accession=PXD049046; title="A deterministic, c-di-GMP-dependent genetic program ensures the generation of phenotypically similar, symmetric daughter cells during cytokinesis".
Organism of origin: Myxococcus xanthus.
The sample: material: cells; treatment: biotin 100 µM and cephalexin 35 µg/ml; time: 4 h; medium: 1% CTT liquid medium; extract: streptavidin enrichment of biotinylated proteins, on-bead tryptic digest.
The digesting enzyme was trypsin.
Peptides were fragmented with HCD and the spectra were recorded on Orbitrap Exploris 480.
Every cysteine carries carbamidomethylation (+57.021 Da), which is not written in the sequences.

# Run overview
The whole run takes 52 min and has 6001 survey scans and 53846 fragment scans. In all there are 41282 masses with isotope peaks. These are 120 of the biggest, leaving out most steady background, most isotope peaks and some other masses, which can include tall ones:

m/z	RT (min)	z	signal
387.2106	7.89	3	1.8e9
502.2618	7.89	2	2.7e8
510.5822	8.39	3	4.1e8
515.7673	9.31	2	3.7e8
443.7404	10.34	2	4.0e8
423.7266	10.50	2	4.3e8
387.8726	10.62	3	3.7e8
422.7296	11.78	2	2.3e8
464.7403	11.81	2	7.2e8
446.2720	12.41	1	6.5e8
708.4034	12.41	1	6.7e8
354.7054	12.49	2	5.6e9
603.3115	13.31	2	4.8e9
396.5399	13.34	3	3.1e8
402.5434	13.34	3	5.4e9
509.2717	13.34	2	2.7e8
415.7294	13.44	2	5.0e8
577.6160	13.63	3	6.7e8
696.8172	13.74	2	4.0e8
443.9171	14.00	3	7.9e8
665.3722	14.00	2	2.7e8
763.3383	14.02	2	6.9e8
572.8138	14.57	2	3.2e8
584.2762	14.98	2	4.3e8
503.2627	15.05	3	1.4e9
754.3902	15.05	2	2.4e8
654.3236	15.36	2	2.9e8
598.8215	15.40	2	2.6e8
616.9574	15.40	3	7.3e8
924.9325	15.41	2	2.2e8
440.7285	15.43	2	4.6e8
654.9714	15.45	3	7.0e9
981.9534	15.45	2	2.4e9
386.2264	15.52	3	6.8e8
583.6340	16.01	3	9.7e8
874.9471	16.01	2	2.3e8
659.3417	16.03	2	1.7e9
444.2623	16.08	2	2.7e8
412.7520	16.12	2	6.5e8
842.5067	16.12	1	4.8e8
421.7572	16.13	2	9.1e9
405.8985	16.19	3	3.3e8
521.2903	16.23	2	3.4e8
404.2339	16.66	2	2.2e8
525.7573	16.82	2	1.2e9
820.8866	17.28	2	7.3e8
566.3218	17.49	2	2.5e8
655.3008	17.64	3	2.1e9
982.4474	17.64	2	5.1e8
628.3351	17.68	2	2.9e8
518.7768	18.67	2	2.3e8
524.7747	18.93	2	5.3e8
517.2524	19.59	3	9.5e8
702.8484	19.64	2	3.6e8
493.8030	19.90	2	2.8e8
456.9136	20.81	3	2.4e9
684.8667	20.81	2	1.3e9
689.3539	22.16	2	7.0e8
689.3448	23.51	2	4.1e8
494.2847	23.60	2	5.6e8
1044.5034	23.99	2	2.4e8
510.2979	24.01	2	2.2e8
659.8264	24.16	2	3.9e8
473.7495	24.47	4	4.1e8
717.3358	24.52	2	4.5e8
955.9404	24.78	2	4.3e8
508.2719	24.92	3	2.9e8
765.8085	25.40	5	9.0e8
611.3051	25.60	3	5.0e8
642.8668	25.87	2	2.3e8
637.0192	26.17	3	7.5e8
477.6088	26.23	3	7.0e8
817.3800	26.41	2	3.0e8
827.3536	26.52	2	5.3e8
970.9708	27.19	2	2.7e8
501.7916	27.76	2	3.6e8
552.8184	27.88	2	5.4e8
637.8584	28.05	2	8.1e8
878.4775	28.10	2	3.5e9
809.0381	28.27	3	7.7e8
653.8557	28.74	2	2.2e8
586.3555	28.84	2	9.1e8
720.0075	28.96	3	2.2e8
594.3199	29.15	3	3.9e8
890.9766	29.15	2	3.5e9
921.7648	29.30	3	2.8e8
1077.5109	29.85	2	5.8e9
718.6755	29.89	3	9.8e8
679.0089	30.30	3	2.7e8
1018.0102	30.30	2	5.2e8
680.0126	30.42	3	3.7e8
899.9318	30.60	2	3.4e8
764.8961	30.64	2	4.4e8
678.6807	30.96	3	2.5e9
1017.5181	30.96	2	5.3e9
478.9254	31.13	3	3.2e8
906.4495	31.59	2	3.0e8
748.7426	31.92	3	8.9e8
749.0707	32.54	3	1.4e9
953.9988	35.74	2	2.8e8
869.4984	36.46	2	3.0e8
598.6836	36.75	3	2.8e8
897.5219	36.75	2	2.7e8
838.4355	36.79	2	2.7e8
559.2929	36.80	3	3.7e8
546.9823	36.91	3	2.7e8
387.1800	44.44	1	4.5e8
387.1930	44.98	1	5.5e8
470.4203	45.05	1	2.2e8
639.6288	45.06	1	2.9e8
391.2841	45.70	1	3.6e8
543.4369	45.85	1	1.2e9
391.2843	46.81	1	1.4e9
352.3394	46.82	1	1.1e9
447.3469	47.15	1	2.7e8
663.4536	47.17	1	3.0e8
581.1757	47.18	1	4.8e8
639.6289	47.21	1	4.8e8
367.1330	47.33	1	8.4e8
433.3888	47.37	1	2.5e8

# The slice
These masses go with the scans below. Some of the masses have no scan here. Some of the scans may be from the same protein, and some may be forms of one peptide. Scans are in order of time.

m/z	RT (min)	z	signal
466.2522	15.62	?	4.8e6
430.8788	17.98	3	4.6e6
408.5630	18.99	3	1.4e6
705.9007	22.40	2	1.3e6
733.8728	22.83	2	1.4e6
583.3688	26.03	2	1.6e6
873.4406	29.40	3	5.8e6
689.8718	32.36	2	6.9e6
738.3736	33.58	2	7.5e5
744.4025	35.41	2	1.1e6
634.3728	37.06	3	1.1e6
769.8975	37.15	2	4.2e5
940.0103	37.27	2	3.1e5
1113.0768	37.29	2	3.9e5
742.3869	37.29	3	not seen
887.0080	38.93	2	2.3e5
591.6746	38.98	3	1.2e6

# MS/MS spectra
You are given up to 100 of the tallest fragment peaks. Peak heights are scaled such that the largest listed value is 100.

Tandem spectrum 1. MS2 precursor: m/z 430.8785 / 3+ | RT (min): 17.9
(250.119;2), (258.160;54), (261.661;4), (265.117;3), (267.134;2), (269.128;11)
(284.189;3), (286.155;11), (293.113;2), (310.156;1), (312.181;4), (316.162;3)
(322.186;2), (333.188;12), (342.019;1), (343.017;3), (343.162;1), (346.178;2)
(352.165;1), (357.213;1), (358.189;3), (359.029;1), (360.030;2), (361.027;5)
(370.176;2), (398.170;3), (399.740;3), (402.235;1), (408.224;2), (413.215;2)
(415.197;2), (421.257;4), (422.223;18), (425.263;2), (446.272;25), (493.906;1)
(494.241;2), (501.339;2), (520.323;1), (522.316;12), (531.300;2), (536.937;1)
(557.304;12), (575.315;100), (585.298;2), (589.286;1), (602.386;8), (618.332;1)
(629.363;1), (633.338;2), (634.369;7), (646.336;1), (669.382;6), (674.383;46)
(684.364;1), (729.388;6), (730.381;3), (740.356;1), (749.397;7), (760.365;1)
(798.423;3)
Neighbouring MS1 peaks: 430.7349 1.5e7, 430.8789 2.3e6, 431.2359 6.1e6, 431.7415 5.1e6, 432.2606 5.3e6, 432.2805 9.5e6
Proposed sequence: AGSNYEFPIHR (90%)
Ions assigned:
261.661  y4(2+)
312.181  y2
425.263  y3
522.316  y4
669.382  y5
798.423  y6
Another precursor seems to contribute: WVELSAR [z=2] - b2 286.155, y3 333.188, b3 415.197, y4 446.272, y5 575.315, y6 674.383

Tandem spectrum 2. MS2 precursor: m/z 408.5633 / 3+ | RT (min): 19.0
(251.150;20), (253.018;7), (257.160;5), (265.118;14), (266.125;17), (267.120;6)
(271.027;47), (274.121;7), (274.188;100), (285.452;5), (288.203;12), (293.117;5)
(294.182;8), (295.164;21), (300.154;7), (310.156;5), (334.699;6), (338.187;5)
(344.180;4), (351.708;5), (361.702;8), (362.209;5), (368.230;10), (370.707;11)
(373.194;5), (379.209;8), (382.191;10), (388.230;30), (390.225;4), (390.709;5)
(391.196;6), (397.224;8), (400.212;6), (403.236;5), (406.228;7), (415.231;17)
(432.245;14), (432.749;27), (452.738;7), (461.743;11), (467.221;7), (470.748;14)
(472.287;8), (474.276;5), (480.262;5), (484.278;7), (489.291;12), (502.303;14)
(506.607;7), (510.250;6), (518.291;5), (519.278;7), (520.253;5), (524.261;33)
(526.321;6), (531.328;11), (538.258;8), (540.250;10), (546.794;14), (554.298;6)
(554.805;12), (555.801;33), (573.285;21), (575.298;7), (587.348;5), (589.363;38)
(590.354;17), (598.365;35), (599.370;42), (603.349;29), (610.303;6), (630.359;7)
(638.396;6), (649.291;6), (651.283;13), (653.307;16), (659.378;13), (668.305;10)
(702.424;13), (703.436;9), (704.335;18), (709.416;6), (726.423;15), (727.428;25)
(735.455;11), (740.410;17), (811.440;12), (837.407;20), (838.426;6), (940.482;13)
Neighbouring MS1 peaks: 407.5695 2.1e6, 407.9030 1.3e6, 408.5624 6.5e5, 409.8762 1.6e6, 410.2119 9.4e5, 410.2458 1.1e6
Proposed sequence: LGIEAHTLDVR (99%)
Ions assigned:
257.160  y2-NH3
274.188  y2
300.154  internal GIE
361.702  b7(2+)
370.707  y6(2+)
397.224  y7-H2O(2+)
406.228  y7(2+)
461.743  y8-H2O(2+)
470.748  y8(2+)
484.278  b5
502.303  y4
518.291  y9-H2O(2+)
546.794  y10-H2O(2+)
555.801  y10(2+)
603.349  y5
740.410  y6
811.440  y7
940.482  y8

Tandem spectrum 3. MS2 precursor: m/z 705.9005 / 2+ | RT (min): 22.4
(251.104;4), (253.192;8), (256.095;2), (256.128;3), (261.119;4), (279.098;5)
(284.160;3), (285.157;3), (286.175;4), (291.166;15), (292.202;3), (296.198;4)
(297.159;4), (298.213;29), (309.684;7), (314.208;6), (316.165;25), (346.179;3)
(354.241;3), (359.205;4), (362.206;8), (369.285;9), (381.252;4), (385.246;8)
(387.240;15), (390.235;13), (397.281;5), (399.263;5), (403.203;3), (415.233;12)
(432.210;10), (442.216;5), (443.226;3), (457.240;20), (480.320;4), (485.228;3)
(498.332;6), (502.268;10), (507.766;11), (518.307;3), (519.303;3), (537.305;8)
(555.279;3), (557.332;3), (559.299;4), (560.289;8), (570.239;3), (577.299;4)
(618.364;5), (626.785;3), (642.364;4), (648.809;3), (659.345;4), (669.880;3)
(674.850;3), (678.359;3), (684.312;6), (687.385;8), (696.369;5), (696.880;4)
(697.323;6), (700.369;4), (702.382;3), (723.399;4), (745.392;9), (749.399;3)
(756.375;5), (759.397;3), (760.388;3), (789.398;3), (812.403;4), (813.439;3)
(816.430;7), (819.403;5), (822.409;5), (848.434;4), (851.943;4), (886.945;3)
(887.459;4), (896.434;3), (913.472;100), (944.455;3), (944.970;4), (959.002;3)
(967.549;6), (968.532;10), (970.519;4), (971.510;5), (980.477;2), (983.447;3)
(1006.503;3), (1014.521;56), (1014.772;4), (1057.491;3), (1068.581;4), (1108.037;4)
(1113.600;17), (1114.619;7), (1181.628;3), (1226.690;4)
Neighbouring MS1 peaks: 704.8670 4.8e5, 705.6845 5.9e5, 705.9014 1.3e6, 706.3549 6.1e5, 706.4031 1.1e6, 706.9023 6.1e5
Proposed sequence: LALVTPAGEVTPSR (99%)
Ions assigned:
296.198  internal LVT-H2O
298.213  b3
314.208  internal LVT
359.205  y3
369.285  a4
385.246  internal ALVT
397.281  b4
443.226  y4-NH3
457.240  y9(2+)
480.320  b5-H2O
498.332  b5
507.766  y10(2+)
555.279  internal PAGEVT
745.392  y7
816.430  y8
896.434  y9-NH3
913.472  y9
1014.521  y10
1113.600  y11
1226.690  y12

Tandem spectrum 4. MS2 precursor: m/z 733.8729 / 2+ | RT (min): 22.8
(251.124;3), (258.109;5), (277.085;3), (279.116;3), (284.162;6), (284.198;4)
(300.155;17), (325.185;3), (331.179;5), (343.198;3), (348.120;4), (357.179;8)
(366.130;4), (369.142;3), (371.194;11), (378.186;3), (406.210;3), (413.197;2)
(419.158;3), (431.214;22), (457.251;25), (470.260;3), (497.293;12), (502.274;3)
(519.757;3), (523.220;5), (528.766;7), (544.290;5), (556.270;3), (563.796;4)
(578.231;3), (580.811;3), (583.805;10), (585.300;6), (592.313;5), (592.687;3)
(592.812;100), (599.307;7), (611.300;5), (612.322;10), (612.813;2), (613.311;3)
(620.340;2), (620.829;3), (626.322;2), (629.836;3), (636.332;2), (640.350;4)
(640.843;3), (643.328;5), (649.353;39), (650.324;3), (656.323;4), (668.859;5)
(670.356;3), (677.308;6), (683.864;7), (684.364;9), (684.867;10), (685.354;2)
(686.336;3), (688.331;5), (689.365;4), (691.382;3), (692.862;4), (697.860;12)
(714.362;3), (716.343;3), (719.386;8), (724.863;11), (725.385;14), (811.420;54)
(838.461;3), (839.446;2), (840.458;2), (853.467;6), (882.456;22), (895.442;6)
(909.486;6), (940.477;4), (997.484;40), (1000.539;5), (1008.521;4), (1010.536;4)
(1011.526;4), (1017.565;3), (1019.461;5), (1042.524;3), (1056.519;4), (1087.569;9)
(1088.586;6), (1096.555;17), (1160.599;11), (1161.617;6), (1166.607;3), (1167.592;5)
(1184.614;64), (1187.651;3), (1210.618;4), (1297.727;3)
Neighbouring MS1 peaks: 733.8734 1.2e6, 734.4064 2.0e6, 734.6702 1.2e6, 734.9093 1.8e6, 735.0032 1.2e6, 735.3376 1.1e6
Proposed sequence: LDAAVDAPAWPGAGR (99%)
Ions assigned:
258.109  internal DAA
300.155  b3
343.198  a4
357.179  internal DAAV
371.194  b4
406.210  y8(2+)
457.251  y5
470.260  b5
611.300  y13-NH3(2+)
643.328  y6
656.323  b7
714.362  y7
724.863  prec-H2O(2+)
811.420  y8
882.456  y9
997.484  y10
1096.555  y11
1167.592  y12
Another precursor seems to contribute: VALPSFQLDGHRK [z=2] - b3 284.198, y4 497.293, y5 612.322, y7 853.467, y9 1087.569, y10 1184.614

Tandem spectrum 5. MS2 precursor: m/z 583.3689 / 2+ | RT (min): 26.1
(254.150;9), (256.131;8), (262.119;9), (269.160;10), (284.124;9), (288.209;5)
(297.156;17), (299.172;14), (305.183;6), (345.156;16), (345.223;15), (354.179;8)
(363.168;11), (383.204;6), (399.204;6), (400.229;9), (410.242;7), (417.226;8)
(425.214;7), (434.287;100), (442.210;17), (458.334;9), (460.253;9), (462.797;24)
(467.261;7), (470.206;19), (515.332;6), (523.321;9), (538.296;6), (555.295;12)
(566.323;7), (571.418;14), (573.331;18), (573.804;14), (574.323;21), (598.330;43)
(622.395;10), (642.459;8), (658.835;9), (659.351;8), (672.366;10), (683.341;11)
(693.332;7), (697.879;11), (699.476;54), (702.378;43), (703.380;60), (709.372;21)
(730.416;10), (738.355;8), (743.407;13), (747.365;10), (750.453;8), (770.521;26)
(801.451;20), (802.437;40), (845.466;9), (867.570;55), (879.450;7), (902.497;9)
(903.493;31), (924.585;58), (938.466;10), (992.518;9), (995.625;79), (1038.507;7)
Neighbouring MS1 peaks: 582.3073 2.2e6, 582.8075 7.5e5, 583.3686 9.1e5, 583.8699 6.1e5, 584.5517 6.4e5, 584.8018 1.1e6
Proposed sequence: AVAGPAGALLVVK (99%)
Ions assigned:
297.156  internal AGPA
299.172  b4
410.242  internal PAGAL
434.287  y9(2+)
458.334  y4
462.797  y10(2+)
467.261  b6
523.321  internal PAGALL
571.418  y5
642.459  y6
699.476  y7
770.521  y8
867.570  y9
924.585  y10
995.625  y11

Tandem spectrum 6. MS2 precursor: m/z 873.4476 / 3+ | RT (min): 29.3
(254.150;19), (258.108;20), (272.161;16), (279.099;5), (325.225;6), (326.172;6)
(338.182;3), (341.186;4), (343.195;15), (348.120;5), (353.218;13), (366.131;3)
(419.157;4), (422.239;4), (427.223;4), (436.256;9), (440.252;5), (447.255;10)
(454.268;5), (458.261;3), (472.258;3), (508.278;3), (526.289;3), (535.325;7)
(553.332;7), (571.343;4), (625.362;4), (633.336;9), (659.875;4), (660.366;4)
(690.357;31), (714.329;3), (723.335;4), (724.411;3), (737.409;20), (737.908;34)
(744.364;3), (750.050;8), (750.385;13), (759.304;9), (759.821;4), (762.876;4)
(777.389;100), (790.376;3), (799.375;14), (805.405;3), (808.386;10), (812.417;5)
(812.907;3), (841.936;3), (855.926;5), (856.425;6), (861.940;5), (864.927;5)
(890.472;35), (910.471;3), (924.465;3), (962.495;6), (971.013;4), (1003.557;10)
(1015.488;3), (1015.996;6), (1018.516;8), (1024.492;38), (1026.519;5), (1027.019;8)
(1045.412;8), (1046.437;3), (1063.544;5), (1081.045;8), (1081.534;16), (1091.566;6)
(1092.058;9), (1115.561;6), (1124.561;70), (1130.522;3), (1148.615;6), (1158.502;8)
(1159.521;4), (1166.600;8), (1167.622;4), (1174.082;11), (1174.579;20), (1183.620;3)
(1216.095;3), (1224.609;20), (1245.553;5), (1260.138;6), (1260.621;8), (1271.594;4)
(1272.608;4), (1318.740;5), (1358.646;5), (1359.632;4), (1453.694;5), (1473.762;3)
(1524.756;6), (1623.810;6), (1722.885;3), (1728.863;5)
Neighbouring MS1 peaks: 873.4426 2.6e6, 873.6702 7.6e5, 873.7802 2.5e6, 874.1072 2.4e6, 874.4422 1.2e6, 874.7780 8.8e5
Proposed sequence: AEGIPVETVVVADDVSLHDTVEPAR (90%)
Ions assigned:
258.108  b3
472.258  y4
762.876  y14(2+)
812.417  y15(2+)
861.940  y16(2+)
924.465  y8
1015.488  b20-H2O(2+)
1015.996  b20-H2O(2+) iso1
1026.519  y19(2+)
1027.019  y19(2+) iso1
1115.561  y21-H2O(2+)
1124.561  y10
1453.694  y13
1524.756  y14
1623.810  y15
1722.885  y16

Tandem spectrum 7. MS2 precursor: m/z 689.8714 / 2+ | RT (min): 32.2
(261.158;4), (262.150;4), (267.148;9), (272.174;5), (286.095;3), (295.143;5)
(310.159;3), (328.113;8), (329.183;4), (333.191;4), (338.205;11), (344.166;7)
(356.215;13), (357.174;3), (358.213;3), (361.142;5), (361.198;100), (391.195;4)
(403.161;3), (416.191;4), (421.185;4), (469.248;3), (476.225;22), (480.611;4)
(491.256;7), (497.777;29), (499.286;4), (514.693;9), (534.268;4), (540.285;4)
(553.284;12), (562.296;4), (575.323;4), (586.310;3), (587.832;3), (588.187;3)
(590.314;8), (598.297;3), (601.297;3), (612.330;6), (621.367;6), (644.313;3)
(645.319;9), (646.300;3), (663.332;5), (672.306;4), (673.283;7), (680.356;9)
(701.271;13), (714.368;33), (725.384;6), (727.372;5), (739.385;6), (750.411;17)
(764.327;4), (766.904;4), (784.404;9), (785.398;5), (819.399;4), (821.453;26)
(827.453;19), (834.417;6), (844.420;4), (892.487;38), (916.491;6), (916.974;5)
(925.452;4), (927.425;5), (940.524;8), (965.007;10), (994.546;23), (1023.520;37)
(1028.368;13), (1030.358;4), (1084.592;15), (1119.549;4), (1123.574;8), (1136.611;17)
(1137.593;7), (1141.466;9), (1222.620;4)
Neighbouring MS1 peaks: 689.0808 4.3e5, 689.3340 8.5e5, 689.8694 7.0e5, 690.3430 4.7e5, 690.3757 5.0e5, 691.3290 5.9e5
Proposed sequence: ELLMAAEYIVAR (99%)
Ions assigned:
338.205  b3-H2O
356.215  b3
358.213  internal LLM
403.161  internal MAAE
469.248  b4-H2O
540.285  b5-H2O
621.367  y5
750.411  y6
821.453  y7
892.487  y8
1023.520  y9
1136.611  y10
Another precursor seems to contribute: M[Oxidation]MGHDLPDDLYGAVVEPLGHVSAASR [z=4] - y2 262.150, y5 491.256, b5 588.187, b6 701.271, y8 784.404, y11 1123.574, b10 1141.466

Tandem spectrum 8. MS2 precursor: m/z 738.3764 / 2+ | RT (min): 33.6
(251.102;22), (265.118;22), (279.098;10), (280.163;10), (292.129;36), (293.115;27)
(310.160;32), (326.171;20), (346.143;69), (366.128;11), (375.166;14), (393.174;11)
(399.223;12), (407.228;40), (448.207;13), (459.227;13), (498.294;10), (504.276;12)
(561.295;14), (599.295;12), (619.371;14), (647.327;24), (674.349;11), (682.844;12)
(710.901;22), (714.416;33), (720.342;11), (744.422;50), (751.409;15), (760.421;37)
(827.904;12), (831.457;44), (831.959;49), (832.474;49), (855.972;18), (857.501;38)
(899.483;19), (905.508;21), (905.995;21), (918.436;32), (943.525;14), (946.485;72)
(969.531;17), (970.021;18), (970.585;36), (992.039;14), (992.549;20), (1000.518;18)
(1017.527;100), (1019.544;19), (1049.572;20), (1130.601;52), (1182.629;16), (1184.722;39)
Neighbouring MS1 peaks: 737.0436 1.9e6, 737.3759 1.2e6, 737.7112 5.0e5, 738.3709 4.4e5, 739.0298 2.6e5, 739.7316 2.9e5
Proposed sequence: MDVLADALTEELR (99%)
Ions assigned:
346.143  b3
399.223  internal DVLA
407.228  y7-H2O(2+)
459.227  b4
760.421  y6
831.457  y7
946.485  y8
1017.527  y9
1130.601  y10

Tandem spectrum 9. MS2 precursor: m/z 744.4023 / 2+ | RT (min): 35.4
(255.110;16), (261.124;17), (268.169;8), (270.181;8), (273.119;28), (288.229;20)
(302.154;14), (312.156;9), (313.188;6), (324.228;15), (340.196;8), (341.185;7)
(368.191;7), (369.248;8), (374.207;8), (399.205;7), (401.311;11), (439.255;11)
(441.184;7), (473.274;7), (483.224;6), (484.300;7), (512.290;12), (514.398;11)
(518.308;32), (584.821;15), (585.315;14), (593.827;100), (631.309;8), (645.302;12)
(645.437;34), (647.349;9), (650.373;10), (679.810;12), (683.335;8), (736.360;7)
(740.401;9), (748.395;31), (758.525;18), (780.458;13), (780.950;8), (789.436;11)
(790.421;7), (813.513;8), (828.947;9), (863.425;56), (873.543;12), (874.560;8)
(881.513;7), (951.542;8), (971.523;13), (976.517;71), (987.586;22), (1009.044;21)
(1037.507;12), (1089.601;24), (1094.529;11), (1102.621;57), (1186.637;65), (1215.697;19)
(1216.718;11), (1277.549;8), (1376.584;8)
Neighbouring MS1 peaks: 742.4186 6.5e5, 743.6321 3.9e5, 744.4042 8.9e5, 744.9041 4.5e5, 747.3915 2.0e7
Proposed sequence: MGLPLLDTEPVFR (99%)
Ions assigned:
302.154  b3
324.228  internal LPL
399.205  b4
439.255  internal PLLD
512.290  b5
518.308  y4
584.821  y10-H2O(2+)
585.315  y10-NH3(2+)
593.827  y10(2+)
647.349  y5
650.373  y11(2+)
740.401  b7
748.395  y6
863.425  y7
976.517  y8
1089.601  y9
1186.637  y10

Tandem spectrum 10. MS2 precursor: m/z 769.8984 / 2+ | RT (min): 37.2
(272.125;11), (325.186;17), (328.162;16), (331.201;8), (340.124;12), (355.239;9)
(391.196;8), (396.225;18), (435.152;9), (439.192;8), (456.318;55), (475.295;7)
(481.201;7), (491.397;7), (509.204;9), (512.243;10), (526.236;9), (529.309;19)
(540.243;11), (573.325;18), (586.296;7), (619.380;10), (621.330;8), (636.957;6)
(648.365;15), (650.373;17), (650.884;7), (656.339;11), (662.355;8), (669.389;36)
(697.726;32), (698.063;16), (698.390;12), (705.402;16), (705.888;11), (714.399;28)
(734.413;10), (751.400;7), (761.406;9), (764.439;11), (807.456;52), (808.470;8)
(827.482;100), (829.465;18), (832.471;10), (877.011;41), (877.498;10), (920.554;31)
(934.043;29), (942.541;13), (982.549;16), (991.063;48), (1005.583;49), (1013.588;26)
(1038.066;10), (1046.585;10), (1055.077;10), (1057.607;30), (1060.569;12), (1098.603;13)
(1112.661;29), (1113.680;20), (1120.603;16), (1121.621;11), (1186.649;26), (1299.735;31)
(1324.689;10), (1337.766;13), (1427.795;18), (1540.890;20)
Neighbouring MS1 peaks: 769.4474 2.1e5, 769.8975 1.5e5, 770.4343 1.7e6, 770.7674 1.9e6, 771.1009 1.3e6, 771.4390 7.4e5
Proposed sequence: VDGFDPLFFGISPK (90%)
Ions assigned:
272.125  b3
331.201  y3
648.365  y6
1005.583  y9
1120.603  y10
1324.689  y12
Another precursor seems to contribute: LSQNNVLLQLEHISTYPLVK [z=3] - y4 456.318, y5 619.380, b6 656.339, y9 1057.607, y10 1186.649, y11 1299.735, y12 1427.795

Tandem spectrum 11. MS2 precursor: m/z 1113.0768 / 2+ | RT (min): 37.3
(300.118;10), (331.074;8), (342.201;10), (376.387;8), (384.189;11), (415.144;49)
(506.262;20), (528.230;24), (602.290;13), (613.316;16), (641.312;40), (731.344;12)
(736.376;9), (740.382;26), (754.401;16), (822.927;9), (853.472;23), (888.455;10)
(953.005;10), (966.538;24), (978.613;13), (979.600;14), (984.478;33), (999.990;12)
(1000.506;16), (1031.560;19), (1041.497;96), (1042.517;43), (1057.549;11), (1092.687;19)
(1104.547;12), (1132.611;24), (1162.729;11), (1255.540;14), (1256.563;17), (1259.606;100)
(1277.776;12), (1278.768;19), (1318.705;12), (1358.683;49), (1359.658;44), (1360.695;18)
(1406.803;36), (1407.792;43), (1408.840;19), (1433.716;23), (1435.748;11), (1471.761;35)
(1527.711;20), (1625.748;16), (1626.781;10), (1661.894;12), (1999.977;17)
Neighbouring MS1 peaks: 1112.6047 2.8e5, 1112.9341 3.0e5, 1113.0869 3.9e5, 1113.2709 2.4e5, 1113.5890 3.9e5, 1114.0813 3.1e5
Proposed sequence: LLPDSDILVFAGPGVEYYTR (90%)
Ions assigned:
300.118  internal PDS
342.201  internal DIL
415.144  internal PDSD
528.230  internal PDSDI
602.290  y4
613.316  a6
641.312  b6
731.344  y5
736.376  y13(2+)
754.401  b7
966.538  b9
984.478  y8
999.990  y18(2+)
1041.497  y9
1104.547  prec-NH3(2+)
1259.606  y11
1358.683  y12
1471.761  y13
Another precursor seems to contribute: ALVTRPQLVLADEPTANLDSVTGQNIIDLMK [z=3] - y4 506.262, b9 978.613, y9 1031.560, b11 1162.729, y12 1318.705, b13 1406.803

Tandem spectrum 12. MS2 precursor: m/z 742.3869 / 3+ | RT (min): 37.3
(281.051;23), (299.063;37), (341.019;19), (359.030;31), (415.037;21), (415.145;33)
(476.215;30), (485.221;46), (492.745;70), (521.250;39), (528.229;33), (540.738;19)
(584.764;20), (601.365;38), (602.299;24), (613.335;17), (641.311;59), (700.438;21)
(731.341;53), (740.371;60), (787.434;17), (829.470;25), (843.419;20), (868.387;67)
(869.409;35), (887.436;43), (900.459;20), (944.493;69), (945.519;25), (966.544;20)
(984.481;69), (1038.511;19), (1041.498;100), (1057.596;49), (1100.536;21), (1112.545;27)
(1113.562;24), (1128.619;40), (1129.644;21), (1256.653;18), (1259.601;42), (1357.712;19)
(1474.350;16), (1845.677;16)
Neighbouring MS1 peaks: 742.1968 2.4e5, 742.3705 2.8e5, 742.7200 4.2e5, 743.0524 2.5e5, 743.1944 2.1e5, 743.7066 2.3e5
The same neutral mass as scan 11, at another charge and at about the same time. The peaks in common include scan 11's b6, b9, y4, y5, y8, y9 and y11.
Proposed sequence: LLPDSDILVFAGPGVEYYTR (90%)
Ions assigned:
415.145  internal PDSD
492.745  y8(2+)
521.250  y9(2+)
528.229  internal PDSDI
602.299  y4
641.311  b6
731.341  y5
869.409  y7-H2O
887.436  y7
966.544  b9
984.481  y8
1041.498  y9
1112.545  y10
1259.601  y11
Another precursor seems to contribute: HVSESEAQTQALDEVEALLR [z=3] - y5 601.365, y6 700.438, b8 868.387, y9 1057.596

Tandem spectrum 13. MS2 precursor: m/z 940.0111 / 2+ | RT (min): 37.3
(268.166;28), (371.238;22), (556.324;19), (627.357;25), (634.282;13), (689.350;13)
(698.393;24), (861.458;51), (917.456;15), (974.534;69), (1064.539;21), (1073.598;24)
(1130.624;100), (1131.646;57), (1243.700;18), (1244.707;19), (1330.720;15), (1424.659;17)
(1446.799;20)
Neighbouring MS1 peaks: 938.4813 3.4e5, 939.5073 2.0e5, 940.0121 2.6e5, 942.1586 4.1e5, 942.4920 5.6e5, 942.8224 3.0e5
Proposed sequence: ATLFDSLGVLYAAGQPVR with an M+1 precursor (99%)
Ions assigned:
268.166  b3-H2O
371.238  y3
556.324  y5
627.357  y6
698.393  y7
861.458  y8
974.534  y9
1073.598  y10
1130.624  y11
1243.700  y12
1244.707  y12 iso1
1330.720  y13

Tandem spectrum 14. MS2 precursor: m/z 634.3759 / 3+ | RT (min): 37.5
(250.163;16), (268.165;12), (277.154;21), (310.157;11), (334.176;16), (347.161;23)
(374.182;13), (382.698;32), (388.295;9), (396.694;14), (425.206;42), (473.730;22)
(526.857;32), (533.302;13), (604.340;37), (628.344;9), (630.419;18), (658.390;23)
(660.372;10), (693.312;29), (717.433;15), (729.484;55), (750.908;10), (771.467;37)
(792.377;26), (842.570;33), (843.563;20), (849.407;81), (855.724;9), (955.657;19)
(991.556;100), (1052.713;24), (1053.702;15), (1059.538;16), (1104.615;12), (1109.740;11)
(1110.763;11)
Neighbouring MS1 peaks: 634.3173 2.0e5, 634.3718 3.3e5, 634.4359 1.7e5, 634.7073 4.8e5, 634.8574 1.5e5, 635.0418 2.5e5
Proposed sequence: HSK[Biotin]NVGPLLVELLKK (70%); alternatively anything else (30%)
Ions assigned:
268.165  internal GPL
347.161  b4(2+)
388.295  y3
396.694  b5(2+)
425.206  b6(2+)
473.730  b7(2+)
526.857  y9(2+)
630.419  y5
693.312  b4
729.484  y6
792.377  b5
842.570  y7
849.407  b6
955.657  y8
1052.713  y9
1059.538  b8
1109.740  y10

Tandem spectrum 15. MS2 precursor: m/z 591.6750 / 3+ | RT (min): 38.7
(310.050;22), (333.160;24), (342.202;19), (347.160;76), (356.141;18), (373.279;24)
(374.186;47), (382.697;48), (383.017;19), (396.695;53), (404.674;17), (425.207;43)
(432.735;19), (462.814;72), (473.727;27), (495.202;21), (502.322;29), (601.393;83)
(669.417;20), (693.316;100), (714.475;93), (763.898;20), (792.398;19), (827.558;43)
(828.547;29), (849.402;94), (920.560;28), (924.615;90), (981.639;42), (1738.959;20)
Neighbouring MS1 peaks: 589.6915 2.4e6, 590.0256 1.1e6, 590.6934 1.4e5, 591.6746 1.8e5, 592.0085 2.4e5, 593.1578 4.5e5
Proposed sequence: HSK[Biotin]NVGPLLVELLK (85%); alternatively anything else (15%)
Ions assigned:
342.202  internal LVE
347.160  b4(2+)
373.279  y3
396.695  b5(2+)
425.207  b6(2+)
462.814  y8(2+)
473.727  b7(2+)
502.322  y4
601.393  y5
693.316  b4
714.475  y6
827.558  y7
849.402  b6
924.615  y8
981.639  y9

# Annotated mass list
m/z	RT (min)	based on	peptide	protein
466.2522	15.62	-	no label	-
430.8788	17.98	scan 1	AGSNYEFPIHR	Uncharacterized protein (Q1D422)
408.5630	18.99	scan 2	LGIEAHTLDVR	Polyketide synthase type I (Q1D3S5)
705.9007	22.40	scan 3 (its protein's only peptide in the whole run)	LALVTPAGEVTPSR	Lipoprotein (A0AAE6G296) (rests on one peptide)
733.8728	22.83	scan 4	LDAAVDAPAWPGAGR	Dihydroxyacetone kinase family protein (Q1DEN7)
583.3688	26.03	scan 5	AVAGPAGALLVVK	Dihydroxyacetone kinase family protein (Q1DEN7)
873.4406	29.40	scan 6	AEGIPVETVVVADDVSLHDTVEPAR	Dihydroxyacetone kinase family protein (Q1DEN7)
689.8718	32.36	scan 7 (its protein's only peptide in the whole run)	ELLMAAEYIVAR	3-deoxy-7-phosphoheptulonate synthase (A0AAE6KV86) (rests on one peptide)
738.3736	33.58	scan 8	MDVLADALTEELR	Polyketide synthase type I (Q1D3S5)
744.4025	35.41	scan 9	MGLPLLDTEPVFR	Polyketide synthase type I (Q1D3S5)
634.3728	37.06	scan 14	HSK[Biotin]NVGPLLVELLKK (uncertain)	Uncharacterized protein (Q1D422), if the peptide is right
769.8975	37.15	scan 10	VDGFDPLFFGISPK	Polyketide synthase type I (Q1D3S5)
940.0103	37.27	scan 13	ATLFDSLGVLYAAGQPVR with an M+1 precursor	Polyketide synthase type I (Q1D3S5)
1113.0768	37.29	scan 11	LLPDSDILVFAGPGVEYYTR	cglE
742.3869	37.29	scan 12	LLPDSDILVFAGPGVEYYTR	cglE
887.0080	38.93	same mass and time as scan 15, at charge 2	HSK[Biotin]NVGPLLVELLK	Uncharacterized protein (Q1D422)
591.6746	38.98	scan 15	HSK[Biotin]NVGPLLVELLK	Uncharacterized protein (Q1D422)

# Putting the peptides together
- Scans 1 and 15: 2 peptides of Uncharacterized protein (MXAN_4430, Q1D422). These scans cover residues 97-107 and 146-159 of its 367 residues. Scan 14 may belong here too.
- Scans 2, 8, 9, 10 and 13: 5 peptides of Polyketide synthase type I (MXAN_4530, Q1D3S5). These scans cover residues 89-99, 231-244, 698-710, 883-895 and 988-1005 of its 2417 residues.
- Scans 4, 5 and 6: 3 peptides of Dihydroxyacetone kinase family protein (MXAN_0618, Q1DEN7). These scans cover residues 95-107, 125-149 and 322-336 of its 566 residues.